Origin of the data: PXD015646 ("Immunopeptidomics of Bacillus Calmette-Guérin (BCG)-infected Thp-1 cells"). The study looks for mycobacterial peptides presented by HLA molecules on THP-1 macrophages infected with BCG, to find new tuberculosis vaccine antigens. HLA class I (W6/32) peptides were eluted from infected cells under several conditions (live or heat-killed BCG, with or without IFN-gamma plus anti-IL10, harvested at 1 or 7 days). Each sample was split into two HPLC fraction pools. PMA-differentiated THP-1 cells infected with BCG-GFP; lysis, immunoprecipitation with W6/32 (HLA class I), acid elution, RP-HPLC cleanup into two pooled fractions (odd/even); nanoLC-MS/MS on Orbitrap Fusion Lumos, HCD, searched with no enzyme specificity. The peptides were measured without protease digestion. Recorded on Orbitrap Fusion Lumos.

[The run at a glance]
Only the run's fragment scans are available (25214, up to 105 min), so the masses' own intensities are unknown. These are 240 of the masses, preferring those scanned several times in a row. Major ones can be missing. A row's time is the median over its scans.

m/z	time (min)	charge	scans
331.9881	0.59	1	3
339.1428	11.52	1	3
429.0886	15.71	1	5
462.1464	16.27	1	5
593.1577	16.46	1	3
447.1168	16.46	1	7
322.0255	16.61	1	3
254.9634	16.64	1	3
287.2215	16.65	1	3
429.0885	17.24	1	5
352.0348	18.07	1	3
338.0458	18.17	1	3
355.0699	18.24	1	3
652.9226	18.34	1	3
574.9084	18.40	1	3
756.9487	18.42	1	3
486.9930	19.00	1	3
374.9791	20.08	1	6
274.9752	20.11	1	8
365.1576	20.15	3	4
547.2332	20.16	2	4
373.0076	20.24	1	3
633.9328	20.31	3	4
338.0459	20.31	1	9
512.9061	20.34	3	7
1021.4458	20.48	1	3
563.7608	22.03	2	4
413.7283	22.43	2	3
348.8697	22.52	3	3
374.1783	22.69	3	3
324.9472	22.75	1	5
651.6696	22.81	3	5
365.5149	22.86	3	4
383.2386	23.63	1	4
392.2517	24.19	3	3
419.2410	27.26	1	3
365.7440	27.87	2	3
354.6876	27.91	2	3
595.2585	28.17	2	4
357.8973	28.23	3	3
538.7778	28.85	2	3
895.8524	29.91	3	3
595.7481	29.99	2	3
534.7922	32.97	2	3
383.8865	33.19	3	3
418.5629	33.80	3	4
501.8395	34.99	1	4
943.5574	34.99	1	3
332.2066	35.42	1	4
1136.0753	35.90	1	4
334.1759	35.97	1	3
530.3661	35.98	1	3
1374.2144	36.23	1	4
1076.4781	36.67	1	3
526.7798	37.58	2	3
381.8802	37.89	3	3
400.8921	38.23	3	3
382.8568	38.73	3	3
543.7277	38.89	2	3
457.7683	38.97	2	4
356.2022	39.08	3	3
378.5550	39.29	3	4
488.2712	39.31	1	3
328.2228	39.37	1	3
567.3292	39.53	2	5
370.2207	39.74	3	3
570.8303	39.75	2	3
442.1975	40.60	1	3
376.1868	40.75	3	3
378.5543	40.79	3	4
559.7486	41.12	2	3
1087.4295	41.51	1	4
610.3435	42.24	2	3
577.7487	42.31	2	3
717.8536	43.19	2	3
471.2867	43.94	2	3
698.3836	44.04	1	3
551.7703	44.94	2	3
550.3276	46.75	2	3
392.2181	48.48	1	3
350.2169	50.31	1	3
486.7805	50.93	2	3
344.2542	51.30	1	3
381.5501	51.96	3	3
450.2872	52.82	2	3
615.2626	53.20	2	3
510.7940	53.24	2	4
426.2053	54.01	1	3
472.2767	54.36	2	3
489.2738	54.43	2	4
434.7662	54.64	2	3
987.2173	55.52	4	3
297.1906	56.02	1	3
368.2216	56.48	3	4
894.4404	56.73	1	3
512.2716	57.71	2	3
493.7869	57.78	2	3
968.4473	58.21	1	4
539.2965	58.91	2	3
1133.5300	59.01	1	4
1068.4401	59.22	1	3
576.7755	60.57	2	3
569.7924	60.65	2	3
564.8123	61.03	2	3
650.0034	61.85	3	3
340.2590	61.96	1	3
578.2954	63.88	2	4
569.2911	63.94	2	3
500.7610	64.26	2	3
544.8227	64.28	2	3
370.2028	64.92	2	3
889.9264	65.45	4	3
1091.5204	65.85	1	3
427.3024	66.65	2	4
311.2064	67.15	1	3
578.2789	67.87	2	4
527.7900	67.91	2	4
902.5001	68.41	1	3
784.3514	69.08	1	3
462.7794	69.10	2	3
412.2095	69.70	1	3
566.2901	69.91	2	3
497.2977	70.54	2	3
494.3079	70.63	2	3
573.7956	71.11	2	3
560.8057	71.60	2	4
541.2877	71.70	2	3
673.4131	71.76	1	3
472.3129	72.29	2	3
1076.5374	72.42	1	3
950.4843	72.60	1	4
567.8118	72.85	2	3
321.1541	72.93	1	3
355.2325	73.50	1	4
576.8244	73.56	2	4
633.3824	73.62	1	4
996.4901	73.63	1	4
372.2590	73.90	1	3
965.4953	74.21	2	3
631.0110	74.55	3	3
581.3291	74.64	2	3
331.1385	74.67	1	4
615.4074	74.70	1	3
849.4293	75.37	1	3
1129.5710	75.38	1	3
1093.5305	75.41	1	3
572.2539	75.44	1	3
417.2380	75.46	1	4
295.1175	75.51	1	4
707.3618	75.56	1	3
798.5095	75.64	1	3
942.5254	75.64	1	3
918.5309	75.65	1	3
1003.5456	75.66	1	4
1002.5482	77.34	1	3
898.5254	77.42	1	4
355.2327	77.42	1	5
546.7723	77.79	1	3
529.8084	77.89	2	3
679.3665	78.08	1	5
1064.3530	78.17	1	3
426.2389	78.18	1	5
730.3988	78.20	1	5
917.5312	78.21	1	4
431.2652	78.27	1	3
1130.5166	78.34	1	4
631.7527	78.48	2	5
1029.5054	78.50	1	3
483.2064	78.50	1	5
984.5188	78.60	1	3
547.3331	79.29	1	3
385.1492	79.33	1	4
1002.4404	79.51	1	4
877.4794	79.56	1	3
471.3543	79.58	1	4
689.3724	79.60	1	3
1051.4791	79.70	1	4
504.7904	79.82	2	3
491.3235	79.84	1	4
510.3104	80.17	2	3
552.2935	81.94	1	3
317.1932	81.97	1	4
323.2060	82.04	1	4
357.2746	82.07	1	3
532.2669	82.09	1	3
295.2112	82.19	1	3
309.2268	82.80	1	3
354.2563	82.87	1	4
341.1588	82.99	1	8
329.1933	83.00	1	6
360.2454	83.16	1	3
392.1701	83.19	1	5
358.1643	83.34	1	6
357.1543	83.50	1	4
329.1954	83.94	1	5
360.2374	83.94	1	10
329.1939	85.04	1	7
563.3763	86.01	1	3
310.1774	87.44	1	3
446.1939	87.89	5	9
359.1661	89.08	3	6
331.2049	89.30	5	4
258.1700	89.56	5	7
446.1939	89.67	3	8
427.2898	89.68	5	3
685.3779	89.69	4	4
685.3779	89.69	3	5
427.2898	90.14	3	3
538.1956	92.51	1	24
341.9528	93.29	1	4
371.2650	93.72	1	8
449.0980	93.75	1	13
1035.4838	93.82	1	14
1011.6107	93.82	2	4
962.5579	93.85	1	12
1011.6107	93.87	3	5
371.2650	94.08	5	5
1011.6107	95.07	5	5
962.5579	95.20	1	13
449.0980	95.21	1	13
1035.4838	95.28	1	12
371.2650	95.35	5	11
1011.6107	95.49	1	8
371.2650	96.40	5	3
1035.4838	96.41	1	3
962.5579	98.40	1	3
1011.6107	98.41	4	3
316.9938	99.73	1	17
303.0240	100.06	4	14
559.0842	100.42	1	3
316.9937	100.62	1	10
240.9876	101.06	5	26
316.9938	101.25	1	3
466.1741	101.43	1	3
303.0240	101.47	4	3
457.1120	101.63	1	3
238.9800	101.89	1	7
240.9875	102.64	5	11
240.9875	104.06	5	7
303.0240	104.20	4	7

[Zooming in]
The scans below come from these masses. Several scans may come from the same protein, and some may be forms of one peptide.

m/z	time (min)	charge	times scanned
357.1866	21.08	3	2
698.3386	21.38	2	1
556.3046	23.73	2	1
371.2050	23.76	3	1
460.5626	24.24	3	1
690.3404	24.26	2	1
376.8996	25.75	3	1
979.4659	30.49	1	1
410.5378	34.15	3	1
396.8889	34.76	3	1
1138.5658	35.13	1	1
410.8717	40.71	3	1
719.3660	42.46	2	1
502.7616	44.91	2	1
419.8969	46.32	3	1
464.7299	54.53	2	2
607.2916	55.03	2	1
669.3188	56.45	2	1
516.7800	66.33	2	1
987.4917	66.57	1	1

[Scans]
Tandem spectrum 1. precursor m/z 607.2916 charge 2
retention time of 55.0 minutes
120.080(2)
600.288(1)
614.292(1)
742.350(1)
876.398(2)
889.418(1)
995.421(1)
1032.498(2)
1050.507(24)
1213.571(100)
Peak assignments: immonium F = 120.080 | b5 = 600.288 | y4 = 614.292 | y5 = 742.350 | b7 = 876.398 | y6 = 889.418 | b8 = 1032.498 | prec = 1213.571
Shortlist:
#1 [Gln->pyro-Glu]-QGRFQFERY: 90%

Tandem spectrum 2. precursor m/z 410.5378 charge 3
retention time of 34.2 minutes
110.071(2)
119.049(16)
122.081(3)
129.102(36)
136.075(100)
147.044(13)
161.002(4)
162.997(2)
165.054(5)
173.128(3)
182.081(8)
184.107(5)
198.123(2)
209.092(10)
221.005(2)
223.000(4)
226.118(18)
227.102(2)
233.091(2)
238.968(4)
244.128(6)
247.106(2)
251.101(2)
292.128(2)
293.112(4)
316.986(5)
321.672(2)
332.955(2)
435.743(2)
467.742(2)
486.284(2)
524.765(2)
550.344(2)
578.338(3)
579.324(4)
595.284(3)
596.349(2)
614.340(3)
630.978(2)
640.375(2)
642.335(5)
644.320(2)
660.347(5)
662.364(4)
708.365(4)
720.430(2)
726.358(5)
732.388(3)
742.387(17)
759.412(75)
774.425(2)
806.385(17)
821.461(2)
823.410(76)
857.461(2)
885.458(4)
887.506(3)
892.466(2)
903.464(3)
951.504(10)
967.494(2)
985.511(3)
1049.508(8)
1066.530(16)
Peak assignments: immonium Y = 136.075 | y1 = 182.081 | int(DK) = 244.128 | a2 = 251.101 | y2-H2O = 292.128 | y2-NH3 = 293.112 | y7-NH3++ = 467.742 | b8++ = 524.765 | y4 = 579.324 | int(PM[Oxidation]RIQ) = 642.335 | y5-CH4SO = 662.364 | y5 = 726.358 | y6-CH4SO = 759.412 | y6-NH3 = 806.385 | y6 = 823.410 | y7-CH4SO = 887.506 | y7 = 951.504 | y8-NH3 = 1049.508 | y8 = 1066.530
Shortlist:
#1 YDKPM[Oxidation]RIQY: 99%

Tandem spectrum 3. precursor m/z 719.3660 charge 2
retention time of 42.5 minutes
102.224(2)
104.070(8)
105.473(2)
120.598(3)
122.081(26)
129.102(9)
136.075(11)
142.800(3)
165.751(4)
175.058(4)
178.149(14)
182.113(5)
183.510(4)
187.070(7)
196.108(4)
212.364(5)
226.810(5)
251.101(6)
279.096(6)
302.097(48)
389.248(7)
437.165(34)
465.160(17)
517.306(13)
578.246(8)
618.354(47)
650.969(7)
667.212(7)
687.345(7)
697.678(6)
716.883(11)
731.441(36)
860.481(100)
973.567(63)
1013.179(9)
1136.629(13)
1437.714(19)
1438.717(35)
Peak assignments: y1-H2O = 129.102 | immonium Y = 136.075 | b2 = 187.070 | int(DY-CO) = 251.101 | int(DY) = 279.096 | b3 = 302.097 | y4 = 389.248 | a4 = 437.165 | b4 = 465.160 | y6 = 517.306 | b5 = 578.246 | y7 = 618.354 | y8 = 731.441 | y9 = 860.481 | y10 = 973.567 | y11 = 1136.629 | prec = 1437.714
Shortlist:
#1 ADDYIEITGAGGKK: 99%

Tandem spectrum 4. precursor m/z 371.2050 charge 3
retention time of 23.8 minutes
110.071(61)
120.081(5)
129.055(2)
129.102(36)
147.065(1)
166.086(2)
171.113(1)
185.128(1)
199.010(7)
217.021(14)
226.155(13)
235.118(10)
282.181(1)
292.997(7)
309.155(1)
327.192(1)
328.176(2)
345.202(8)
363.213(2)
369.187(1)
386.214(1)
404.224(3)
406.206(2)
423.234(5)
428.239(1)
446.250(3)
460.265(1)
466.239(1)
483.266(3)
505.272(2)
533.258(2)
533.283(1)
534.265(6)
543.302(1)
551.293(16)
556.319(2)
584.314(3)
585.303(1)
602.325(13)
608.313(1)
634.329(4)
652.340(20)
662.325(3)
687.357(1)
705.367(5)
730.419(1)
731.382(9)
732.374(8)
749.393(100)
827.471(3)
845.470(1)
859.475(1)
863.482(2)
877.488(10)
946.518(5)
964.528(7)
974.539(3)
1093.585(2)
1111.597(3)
Peak assignments: immonium H = 110.071 | immonium F = 120.081 | y1 = 166.086 | int(PK) = 226.155 | b2 = 235.118 | b3-H2O = 345.202 | b3 = 363.213 | int(TQR) = 386.214 | y3-NH3 = 406.206 | y3 = 423.234 | b4 = 460.265 | int(PTQR) = 483.266 | y4-H2O = 533.283 | y4-NH3 = 534.265 | b5-H2O = 543.302 | y4 = 551.293 | int(PTQRT) = 584.314 | y5-H2O = 634.329 | y5 = 652.340 | y6-H2O = 731.382 | y6 = 749.393 | b7 = 845.470 | y7-H2O = 859.475 | y7 = 877.488 | b8 = 946.518 | y8 = 974.539 | prec = 1111.597
Shortlist:
#1 HPKPTQRTF: 99%

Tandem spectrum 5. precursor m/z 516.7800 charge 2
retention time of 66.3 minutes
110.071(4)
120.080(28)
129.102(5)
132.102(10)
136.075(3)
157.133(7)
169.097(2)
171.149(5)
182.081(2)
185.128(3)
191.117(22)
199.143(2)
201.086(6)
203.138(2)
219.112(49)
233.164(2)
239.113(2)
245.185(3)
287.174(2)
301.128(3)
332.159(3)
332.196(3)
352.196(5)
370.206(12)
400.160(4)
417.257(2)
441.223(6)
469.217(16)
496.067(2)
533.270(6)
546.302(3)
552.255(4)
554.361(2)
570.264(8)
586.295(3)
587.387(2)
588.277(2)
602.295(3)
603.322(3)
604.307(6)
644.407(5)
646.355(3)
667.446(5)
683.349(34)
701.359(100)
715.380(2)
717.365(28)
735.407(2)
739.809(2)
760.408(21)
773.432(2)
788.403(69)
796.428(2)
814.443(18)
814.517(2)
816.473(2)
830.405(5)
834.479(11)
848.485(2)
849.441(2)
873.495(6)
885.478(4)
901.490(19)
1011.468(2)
Peak assignments: immonium H = 110.071 | immonium F = 120.080 | y1 = 132.102 | immonium Y = 136.075 | int(AL-CO) = 157.133 | int(PA) = 169.097 | int(AL) = 185.128 | a2 = 191.117 | b2 = 219.112 | int(HT) = 239.113 | int(YH) = 301.128 | int(PAY) = 332.159 | b3 = 332.196 | y3-H2O = 352.196 | y3 = 370.206 | int(PAYH) = 469.217 | y4 = 533.270 | int(PAYHT) = 570.264 | y5-H2O = 586.295 | y5 = 604.307 | y6-H2O = 683.349 | y6 = 701.359 | y7-H2O = 796.428 | y7 = 814.443 | y8 = 885.478
Shortlist:
#1 FALPAYHTL: 99%
Likely also present: RLFEGNALL, charge 2, m/z 516.80; its peaks: y2 = 245.185 | b3 = 417.257 | b4 = 546.302 | b5 = 603.322 | b6 = 717.365 | b7 = 788.403 | b8 = 901.490

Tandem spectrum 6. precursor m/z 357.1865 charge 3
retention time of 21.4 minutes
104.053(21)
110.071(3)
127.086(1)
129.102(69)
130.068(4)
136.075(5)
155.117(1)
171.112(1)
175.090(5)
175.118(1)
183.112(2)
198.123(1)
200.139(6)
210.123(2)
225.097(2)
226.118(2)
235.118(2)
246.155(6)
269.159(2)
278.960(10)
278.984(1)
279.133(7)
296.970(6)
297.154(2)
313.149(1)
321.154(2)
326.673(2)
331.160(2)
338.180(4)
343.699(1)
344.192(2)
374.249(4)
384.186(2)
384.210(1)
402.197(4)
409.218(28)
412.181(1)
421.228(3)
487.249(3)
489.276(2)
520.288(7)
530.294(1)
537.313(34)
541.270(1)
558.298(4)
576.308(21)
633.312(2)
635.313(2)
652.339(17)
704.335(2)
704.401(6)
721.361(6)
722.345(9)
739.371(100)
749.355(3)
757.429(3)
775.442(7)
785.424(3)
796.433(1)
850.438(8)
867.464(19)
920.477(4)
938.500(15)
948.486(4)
Peak assignments: immonium M = 104.053 | immonium Y = 136.075 | a2 = 175.090 | int(AK) = 200.139 | y4++ = 269.159 | int(KSD-H2O) = 313.149 | y2-NH3 = 321.154 | y5++ = 326.673 | int(KSD) = 331.160 | y2 = 338.180 | int(AKSD) = 402.197 | y3 = 409.218 | y4-NH3 = 520.288 | y4 = 537.313 | y5-NH3 = 635.313 | y5 = 652.339 | y6-H2O = 721.361 | y6-NH3 = 722.345 | y6 = 739.371 | y7-NH3 = 850.438 | y7 = 867.464 | y8 = 938.500
Shortlist:
#1 MAKSDKARY: 99%

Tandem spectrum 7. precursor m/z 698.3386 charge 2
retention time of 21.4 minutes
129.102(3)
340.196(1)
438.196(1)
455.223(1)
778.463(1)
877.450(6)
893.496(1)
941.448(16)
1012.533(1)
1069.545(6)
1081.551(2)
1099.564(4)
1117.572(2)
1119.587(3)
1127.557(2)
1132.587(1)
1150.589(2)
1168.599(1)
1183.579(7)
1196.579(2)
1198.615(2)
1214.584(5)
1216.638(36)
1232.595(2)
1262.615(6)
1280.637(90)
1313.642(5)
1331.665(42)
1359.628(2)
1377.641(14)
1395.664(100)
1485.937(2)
Peak assignments: int(PNK) = 340.196 | b4-NH3 = 438.196 | b4 = 455.223 | y8-CH4SO = 877.450 | b8 = 893.496 | y8 = 941.448 | y9 = 1069.545 | a10 = 1099.564 | y10-CH4SO = 1119.587 | b10 = 1127.557 | b11-CH4SO = 1150.589 | y10 = 1183.579 | b11-H2O = 1196.579 | b11 = 1214.584 | y11-CH4SO = 1216.638 | y11-H2O = 1262.615 | y11 = 1280.637 | prec = 1395.664
Shortlist:
#1 DPNKPRGKM[Oxidation]SSY: 99%

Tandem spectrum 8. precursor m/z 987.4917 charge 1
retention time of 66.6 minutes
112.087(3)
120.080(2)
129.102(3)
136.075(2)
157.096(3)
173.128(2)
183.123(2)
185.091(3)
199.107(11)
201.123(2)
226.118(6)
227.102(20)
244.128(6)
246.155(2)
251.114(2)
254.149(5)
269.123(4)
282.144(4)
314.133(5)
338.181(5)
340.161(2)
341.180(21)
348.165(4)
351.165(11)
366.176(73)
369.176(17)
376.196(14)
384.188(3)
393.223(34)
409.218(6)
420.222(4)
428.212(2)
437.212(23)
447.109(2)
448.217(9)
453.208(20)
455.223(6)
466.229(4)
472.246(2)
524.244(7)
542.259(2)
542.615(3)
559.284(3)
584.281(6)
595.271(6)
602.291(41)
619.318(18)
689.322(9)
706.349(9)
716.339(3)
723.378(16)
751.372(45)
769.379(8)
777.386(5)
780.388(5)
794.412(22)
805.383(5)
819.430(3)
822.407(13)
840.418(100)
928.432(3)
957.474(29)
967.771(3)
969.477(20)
Peak assignments: immonium R-NH3 = 112.087 | immonium F = 120.080 | a3 = 254.149 | b3 = 282.144 | int(SPE) = 314.133 | a4 = 341.180 | b4-H2O = 351.165 | b4 = 369.176 | y3 = 393.223 | b5-H2O = 448.217 | b5 = 466.229 | b6 = 595.271 | y5-NH3 = 602.291 | y5 = 619.318 | y6-NH3 = 689.322 | y6 = 706.349 | a7 = 723.378 | b7 = 751.372 | a8 = 794.412 | b8-NH3 = 805.383 | y7 = 819.430 | b8 = 822.407 | prec-H2O = 969.477
Shortlist:
#1 [Gln->pyro-Glu]-QGISPERAF: 99%

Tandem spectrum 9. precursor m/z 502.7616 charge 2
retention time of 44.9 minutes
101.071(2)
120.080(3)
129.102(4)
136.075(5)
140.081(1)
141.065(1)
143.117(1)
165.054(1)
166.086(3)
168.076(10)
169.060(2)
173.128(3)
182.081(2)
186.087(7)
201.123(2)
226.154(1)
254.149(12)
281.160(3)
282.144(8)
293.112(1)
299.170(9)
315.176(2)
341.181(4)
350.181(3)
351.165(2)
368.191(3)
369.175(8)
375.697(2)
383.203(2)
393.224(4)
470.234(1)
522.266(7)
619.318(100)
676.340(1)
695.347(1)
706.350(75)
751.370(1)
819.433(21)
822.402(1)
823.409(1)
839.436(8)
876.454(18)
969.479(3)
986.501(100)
Against scan 8, this peptide measures about 17.02 Da heavier. Recurring here: that scan's y3, y5, y6 and y7. Shifted by that mass: that scan's b3 to 299.170, b8 to 839.436.
Peak assignments: a1 = 101.071 | immonium F = 120.080 | y1 = 166.086 | b2-H2O = 168.076 | b2-NH3 = 169.060 | int(IS-CO) = 173.128 | b2 = 186.087 | int(IS) = 201.123 | b3-H2O = 281.160 | b3-NH3 = 282.144 | b3 = 299.170 | b4-H2O = 368.191 | b4-NH3 = 369.175 | b7-H2O++ = 375.697 | int(PER) = 383.203 | y3 = 393.224 | int(SPER) = 470.234 | y4 = 522.266 | y5 = 619.318 | y6 = 706.350 | b7-NH3 = 751.370 | y7 = 819.433 | b8-NH3 = 822.402 | b8 = 839.436 | y8 = 876.454
Shortlist:
#1 QGISPERAF: 99%

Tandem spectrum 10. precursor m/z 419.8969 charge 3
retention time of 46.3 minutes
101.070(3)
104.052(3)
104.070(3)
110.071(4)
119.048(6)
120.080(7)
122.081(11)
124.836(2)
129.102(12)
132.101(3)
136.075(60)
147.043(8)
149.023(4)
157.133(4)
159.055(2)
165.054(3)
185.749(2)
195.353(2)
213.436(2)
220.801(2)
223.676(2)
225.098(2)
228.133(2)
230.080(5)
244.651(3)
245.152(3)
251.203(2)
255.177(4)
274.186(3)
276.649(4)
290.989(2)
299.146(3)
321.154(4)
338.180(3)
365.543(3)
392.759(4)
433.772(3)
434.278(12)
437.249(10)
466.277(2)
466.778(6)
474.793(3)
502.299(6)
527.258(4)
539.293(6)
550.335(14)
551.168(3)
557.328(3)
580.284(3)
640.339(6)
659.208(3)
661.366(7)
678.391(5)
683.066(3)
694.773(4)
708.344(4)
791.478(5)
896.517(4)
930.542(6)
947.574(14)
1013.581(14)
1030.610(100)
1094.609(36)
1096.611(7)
Peak assignments: immonium Q = 101.070 | immonium M = 104.052 | immonium Y = 136.075 | b3-H2O++ = 225.098 | y2-NH3 = 321.154 | y2 = 338.180 | y8+++ = 365.543 | y3 = 437.249 | y8-NH3++ = 539.293 | y4 = 550.335 | b4 = 580.284 | y5-NH3 = 661.366 | y5 = 678.391 | b5 = 708.344 | y6 = 791.478 | y7-NH3 = 930.542 | y7 = 947.574 | y8-CH4SO = 1030.610 | y8 = 1094.609
Shortlist:
#1 YM[Oxidation]RLQLVRY: 99%

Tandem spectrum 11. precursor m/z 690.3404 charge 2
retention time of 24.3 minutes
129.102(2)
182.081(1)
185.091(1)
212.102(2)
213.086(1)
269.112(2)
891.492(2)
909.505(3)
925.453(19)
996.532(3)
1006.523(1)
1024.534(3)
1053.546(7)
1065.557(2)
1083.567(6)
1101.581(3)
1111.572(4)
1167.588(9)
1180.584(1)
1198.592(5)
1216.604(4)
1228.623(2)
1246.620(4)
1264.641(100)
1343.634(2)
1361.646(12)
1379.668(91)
Compared with scan 7, this peptide measures about 16.00 Da lighter. Shifted by that mass: scan 7's b10 to 1111.572, b11 to 1198.592, y8 to 925.453, y9 to 1053.546, y10 to 1167.588.
Peak assignments: y1 = 182.081 | a2 = 185.091 | int(PN) = 212.102 | b2 = 213.086 | y2 = 269.112 | y8 = 925.453 | a9 = 996.532 | b9-H2O = 1006.523 | b9 = 1024.534 | y9 = 1053.546 | a10 = 1083.567 | b10 = 1111.572 | y10 = 1167.588 | b11-H2O = 1180.584 | b11 = 1198.592 | y11-H2O = 1246.620 | y11 = 1264.641 | prec = 1379.668
Shortlist:
#1 DPNKPRGKMSSY: 99%

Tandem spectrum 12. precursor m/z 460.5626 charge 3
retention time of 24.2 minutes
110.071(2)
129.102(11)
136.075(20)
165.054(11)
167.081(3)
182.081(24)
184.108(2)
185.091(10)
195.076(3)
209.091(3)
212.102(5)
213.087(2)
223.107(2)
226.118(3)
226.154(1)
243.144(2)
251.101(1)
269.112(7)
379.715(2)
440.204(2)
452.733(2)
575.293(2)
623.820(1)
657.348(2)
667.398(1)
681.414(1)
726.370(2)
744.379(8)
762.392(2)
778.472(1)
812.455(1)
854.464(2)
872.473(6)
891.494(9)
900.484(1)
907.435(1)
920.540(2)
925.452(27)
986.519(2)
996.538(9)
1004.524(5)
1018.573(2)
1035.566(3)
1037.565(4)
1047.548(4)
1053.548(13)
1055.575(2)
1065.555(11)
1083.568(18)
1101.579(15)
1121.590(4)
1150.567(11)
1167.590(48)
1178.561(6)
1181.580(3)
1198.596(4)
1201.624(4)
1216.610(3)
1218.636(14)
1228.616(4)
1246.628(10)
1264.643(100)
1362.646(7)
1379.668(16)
Same neutral mass as scan 11, in a different charge state and at about the same time. The peaks in common include scan 11's b2, b11, y1, y2, y8, y9, y10 and y11.
Peak assignments: immonium Y = 136.075 | y1 = 182.081 | int(PN-CO) = 184.108 | a2 = 185.091 | b2-H2O = 195.076 | int(PN) = 212.102 | b2 = 213.087 | int(KP) = 226.154 | int(NK) = 243.144 | y2-H2O = 251.101 | y2 = 269.112 | y10-H2O++ = 575.293 | y11-H2O++ = 623.820 | int(PRGKMS) = 657.348 | y8-H2O = 907.435 | y8 = 925.452 | y9 = 1053.548 | y10-NH3 = 1150.567 | y10 = 1167.590 | b11-NH3 = 1181.580 | b11 = 1198.596 | y11-H2O = 1246.628 | y11 = 1264.643 | prec = 1379.668
Shortlist:
#1 DPNKPRGKMSSY: 99%

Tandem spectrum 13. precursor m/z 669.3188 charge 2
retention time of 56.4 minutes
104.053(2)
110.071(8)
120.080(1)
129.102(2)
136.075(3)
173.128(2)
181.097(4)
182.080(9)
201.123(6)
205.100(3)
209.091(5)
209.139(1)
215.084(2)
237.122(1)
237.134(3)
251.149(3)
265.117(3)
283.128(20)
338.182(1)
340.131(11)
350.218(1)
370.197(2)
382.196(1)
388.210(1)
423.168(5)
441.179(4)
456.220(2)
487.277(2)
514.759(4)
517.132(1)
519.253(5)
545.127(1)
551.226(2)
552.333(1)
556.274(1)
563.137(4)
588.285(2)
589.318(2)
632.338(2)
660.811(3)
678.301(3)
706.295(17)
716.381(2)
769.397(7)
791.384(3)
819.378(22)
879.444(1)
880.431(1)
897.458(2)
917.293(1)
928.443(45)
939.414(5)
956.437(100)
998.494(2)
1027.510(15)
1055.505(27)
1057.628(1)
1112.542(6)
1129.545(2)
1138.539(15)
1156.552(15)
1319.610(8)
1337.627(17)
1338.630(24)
Peak assignments: immonium M = 104.053 | immonium H = 110.071 | immonium Y = 136.075 | int(VT-CO) = 173.128 | a2 = 181.097 | y1 = 182.080 | int(VT) = 201.123 | b2 = 209.091 | int(HV-CO) = 209.139 | int(HV) = 237.134 | int(HL) = 251.149 | y2-H2O = 265.117 | y2 = 283.128 | int(HVT) = 338.182 | b3 = 340.131 | int(LHV) = 350.218 | y3 = 382.196 | int(HLH) = 388.210 | b4-H2O = 423.168 | b4 = 441.179 | int(HLHV) = 487.277 | y4 = 519.253 | b5-H2O = 551.226 | y9-H2O++ = 556.274 | y5 = 632.338 | a6 = 678.301 | b6 = 706.295 | y6 = 769.397 | a7 = 791.384 | b7 = 819.378 | y7-H2O = 879.444 | y7-NH3 = 880.431 | y7 = 897.458 | a8 = 928.443 | b8-NH3 = 939.414 | b8 = 956.437 | y8 = 998.494 | a9 = 1027.510 | b9 = 1055.505 | y9 = 1129.545 | b10-H2O = 1138.539 | b10 = 1156.552 | prec = 1337.627 | prec isotope = 1338.630
Shortlist:
#1 [Gln->pyro-Glu]-QPMTQHLHVTY: 99%

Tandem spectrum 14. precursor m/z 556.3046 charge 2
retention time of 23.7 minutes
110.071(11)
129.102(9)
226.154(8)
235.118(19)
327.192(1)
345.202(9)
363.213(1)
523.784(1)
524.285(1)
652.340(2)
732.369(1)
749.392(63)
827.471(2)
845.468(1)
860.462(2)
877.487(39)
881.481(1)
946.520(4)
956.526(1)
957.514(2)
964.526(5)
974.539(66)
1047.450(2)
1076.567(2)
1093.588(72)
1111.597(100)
Same neutral mass as scan 4, in a different charge state and at about the same time. The peaks in common include that scan's b2, b3, b7, b8, y5, y6, y7 and y8.
Peak assignments: immonium H = 110.071 | int(PK) = 226.154 | b2 = 235.118 | b3-H2O = 345.202 | b3 = 363.213 | y5 = 652.340 | y6-NH3 = 732.369 | y6 = 749.392 | b7 = 845.468 | y7-NH3 = 860.462 | y7 = 877.487 | b8 = 946.520 | y8-H2O = 956.526 | y8-NH3 = 957.514 | y8 = 974.539 | prec = 1111.597
Shortlist:
#1 HPKPTQRTF: 98%

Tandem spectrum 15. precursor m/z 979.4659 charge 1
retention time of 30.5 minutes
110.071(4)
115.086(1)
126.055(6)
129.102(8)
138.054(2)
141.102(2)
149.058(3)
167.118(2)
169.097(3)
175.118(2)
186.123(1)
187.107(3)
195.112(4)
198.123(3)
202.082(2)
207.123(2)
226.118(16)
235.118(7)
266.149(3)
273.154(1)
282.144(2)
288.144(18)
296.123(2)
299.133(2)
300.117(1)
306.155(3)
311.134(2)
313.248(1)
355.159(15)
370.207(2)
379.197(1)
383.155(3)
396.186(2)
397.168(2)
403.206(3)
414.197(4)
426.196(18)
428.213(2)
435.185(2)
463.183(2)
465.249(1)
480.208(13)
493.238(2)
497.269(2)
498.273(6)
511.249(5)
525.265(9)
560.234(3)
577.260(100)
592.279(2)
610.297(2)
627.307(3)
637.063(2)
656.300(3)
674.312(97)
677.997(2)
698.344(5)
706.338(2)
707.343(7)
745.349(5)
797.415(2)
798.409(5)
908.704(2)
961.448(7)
Peak assignments: immonium H = 110.071 | int(PA-CO) = 141.102 | int(PP-CO) = 167.118 | int(PA) = 169.097 | int(PP) = 195.112 | int(SN) = 202.082 | a2 = 207.123 | b2 = 235.118 | int(PAP) = 266.149 | int(PPS) = 282.144 | y2 = 296.123 | int(PSN) = 299.133 | b3 = 306.155 | int(PPPS) = 379.197 | y3 = 383.155 | int(PPSN) = 396.186 | b4 = 403.206 | y4-NH3 = 463.183 | y4 = 480.208 | int(PPPSN) = 493.238 | y5-NH3 = 560.234 | y5 = 577.260 | y6-H2O = 656.300 | y6 = 674.312 | y7 = 745.349 | prec-H2O = 961.448
Shortlist:
#1 HPAPPPSNY: 99%
Likely also present: SGKPQEAVY, charge 1, m/z 978.49; its peaks: b3 = 273.154 | b4 = 370.207 | b6 = 627.307 | b7 = 698.344 | y6 = 706.338 | b8 = 797.415

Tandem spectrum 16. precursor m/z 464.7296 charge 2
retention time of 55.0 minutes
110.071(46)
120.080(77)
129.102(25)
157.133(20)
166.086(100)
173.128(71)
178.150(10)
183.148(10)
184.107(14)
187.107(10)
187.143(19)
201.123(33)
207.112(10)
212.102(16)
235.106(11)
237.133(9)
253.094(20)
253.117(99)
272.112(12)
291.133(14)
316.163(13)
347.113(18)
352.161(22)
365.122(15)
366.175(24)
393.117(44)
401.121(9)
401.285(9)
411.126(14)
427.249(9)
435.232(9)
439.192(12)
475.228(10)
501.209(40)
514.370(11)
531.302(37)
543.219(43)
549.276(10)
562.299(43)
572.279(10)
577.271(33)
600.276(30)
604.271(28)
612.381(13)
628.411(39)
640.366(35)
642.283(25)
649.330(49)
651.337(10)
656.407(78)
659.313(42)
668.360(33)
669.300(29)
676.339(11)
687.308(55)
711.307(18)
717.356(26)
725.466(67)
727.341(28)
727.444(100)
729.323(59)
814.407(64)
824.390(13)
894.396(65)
Peak assignments: immonium H = 110.071 | immonium F = 120.080 | y1 = 166.086 | a2 = 184.107 | b2 = 212.102 | y2-H2O = 235.106 | y2 = 253.117 | int(DHV) = 352.161 | int(IDH) = 366.175 | int(DHVS) = 439.192 | a5 = 549.276 | int(PIDHV) = 562.299 | b5 = 577.271 | y5 = 604.271 | int(PIDHVS) = 649.330 | b6-NH3 = 659.313 | b6 = 676.339 | y6 = 717.356 | y7 = 814.407
Shortlist:
#1 NPIDHVSF: 99%

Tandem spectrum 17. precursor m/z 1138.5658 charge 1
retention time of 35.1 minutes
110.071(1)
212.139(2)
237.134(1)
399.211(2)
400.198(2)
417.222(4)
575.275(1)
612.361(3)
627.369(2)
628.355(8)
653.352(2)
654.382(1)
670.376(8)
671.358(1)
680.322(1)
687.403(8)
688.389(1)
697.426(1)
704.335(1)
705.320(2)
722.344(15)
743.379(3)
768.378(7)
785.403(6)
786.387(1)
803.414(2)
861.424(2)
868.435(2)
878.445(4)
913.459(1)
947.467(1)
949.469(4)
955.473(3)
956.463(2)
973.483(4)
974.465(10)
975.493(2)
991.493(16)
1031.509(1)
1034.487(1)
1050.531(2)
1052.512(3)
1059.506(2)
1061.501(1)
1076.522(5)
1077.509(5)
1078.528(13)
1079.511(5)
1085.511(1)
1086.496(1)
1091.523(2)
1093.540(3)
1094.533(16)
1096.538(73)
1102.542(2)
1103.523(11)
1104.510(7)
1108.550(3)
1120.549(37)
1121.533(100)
Peak assignments: b3 = 417.222 | b5-NH3 = 653.352 | b5 = 670.376 | y6-H2O = 704.335 | y6-NH3 = 705.320 | y6 = 722.344 | b6-NH3 = 768.378 | b6 = 785.403 | y7-NH3 = 861.424 | b7-H2O = 868.435 | y7 = 878.445 | b8-H2O = 955.473 | b8-NH3 = 956.463 | b8 = 973.483 | y8 = 975.493 | prec-H2O = 1120.549 | prec-NH3 = 1121.533
Shortlist:
#1 YPRPRDTSF: 99%

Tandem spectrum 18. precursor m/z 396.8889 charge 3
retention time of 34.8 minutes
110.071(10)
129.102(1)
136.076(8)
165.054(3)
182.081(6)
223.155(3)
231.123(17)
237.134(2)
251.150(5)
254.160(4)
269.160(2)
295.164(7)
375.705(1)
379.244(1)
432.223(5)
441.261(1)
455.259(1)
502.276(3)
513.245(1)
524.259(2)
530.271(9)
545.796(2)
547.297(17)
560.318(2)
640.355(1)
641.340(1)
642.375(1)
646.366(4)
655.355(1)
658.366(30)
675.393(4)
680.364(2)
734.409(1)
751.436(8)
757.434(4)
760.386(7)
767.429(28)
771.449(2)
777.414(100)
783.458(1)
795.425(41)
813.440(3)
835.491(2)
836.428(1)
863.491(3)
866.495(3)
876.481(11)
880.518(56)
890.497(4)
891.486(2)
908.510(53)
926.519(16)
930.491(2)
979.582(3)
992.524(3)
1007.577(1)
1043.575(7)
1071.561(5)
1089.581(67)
Peak assignments: immonium H = 110.071 | immonium Y = 136.076 | y1 = 182.081 | y2 = 295.164 | int(KHL) = 379.244 | y3 = 432.223 | int(PRFE) = 530.271 | y4 = 560.318 | int(PRFEK) = 658.366 | b6 = 757.434 | int(PRFEKH) = 795.425 | y6 = 836.428 | b7-H2O = 876.481 | a8 = 979.582 | y7 = 992.524 | b8 = 1007.577 | y8-H2O = 1071.561 | y8 = 1089.581
Shortlist:
#1 VPRFEKHLY: 99%

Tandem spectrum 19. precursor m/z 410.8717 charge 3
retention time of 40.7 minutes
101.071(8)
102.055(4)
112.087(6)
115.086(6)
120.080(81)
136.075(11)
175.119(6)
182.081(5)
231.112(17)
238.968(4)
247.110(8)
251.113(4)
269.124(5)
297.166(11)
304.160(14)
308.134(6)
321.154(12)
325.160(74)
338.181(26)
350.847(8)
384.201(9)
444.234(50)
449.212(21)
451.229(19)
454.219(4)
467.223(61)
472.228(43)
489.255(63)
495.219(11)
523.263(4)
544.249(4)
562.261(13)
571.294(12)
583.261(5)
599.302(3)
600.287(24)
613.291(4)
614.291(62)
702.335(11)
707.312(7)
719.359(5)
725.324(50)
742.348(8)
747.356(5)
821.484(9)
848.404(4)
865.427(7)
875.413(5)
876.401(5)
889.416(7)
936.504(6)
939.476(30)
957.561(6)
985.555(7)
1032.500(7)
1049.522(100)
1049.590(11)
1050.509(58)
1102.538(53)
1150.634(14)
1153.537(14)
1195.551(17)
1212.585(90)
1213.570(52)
Compared with scan 1, this peptide measures about 17.02 Da heavier. Recurring here: scan 1's y4, y5 and y6. Moved by the same mass: that scan's b8 to 1049.522.
Peak assignments: a1 = 101.071 | immonium E = 102.055 | immonium R-NH3 = 112.087 | immonium F = 120.080 | immonium Y = 136.075 | y1 = 182.081 | y2-NH3 = 321.154 | b3-NH3 = 325.160 | y2 = 338.181 | y3-H2O = 449.212 | y3 = 467.223 | b4-NH3 = 472.228 | b4 = 489.255 | y7++ = 523.263 | b5-H2O = 599.302 | b5-NH3 = 600.287 | y4 = 614.291 | y5-NH3 = 725.324 | y5 = 742.348 | b6-NH3 = 747.356 | b7-H2O = 875.413 | b7-NH3 = 876.401 | y6 = 889.416 | b8-NH3 = 1032.500 | b8 = 1049.522 | y8 = 1102.538
Shortlist:
#1 QGRFQFERY: 99%

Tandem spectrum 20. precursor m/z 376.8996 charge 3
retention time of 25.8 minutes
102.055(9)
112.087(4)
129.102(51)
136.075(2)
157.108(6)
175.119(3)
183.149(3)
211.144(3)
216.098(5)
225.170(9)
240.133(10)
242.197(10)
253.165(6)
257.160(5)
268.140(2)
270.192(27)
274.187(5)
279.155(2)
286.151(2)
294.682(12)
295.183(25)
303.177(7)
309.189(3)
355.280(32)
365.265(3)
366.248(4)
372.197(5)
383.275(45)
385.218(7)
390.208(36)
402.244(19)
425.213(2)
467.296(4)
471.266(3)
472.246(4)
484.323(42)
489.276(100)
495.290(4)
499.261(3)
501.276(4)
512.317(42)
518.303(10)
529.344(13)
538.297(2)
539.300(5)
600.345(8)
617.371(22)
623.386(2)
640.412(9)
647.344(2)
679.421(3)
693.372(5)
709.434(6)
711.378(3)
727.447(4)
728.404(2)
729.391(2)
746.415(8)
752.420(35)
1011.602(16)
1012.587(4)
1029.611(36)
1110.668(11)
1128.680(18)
Peak assignments: immonium E = 102.055 | immonium R-NH3 = 112.087 | int(SQ) = 216.098 | a2 = 242.197 | b2-NH3 = 253.165 | y2-NH3 = 257.160 | b2 = 270.192 | y2 = 274.187 | y5++ = 309.189 | a3 = 355.280 | b3-H2O = 365.265 | b3-NH3 = 366.248 | int(SQR) = 372.197 | b3 = 383.275 | y3-NH3 = 385.218 | y3 = 402.244 | y4-H2O = 471.266 | y4-NH3 = 472.246 | a4 = 484.323 | y4 = 489.276 | b4-NH3 = 495.290 | b4 = 512.317 | y5-NH3 = 600.345 | y5 = 617.371 | b5-NH3 = 623.386 | b5 = 640.412 | b6-H2O = 709.434 | b6 = 727.447 | y6-H2O = 728.404 | y6-NH3 = 729.391 | y6 = 746.415 | b8 = 1011.602 | prec = 1128.680
Shortlist:
#1 RLLEKSQRV: 99%

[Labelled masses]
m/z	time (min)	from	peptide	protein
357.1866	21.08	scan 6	MAKSDKARY	HMGB2
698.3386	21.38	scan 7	DPNKPRGKM[Oxidation]SSY	HMGB2
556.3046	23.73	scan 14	HPKPTQRTF	UBA2
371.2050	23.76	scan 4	HPKPTQRTF	UBA2
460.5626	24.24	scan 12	DPNKPRGKMSSY	HMGB2
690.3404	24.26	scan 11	DPNKPRGKMSSY	HMGB2
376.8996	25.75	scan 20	RLLEKSQRV	POLR3C
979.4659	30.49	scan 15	HPAPPPSNY	DIS3
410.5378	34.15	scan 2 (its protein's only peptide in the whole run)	YDKPM[Oxidation]RIQY	SNRPA (rests on one peptide)
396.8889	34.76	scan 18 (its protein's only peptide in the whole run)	VPRFEKHLY	IFRD2 (rests on one peptide)
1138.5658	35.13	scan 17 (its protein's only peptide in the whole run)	YPRPRDTSF	UQCC2 (rests on one peptide)
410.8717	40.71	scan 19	QGRFQFERY	UBR2
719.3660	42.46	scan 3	ADDYIEITGAGGKK	SAMHD1
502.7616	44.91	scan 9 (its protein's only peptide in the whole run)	QGISPERAF	DAD1 (rests on one peptide)
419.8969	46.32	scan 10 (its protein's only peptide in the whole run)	YM[Oxidation]RLQLVRY	HINFP (rests on one peptide)
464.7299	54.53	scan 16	NPIDHVSF	SAMHD1
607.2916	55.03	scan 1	[Gln->pyro-Glu]-QGRFQFERY	UBR2
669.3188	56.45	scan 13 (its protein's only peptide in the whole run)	[Gln->pyro-Glu]-QPMTQHLHVTY	THAP4 (rests on one peptide)
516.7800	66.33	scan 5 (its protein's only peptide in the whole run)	FALPAYHTL	CCDC142 (rests on one peptide)
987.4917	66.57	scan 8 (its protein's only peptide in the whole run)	[Gln->pyro-Glu]-QGISPERAF	DAD1 (rests on one peptide)

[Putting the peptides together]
- Scans 3 and 16: 2 peptides of Deoxynucleoside triphosphate triphosphohydrolase SAMHD1 (SAMHD1, Q9Y3Z3, Homo sapiens). These scans cover residues 393-406 and 513-520 of its 626 residues.
- Scans 6, 7, 11 and 12: 2 peptides of High mobility group protein B2 (HMGB2, P26583, Homo sapiens). These scans cover residues 5-16 and 63-71 of its 209 residues.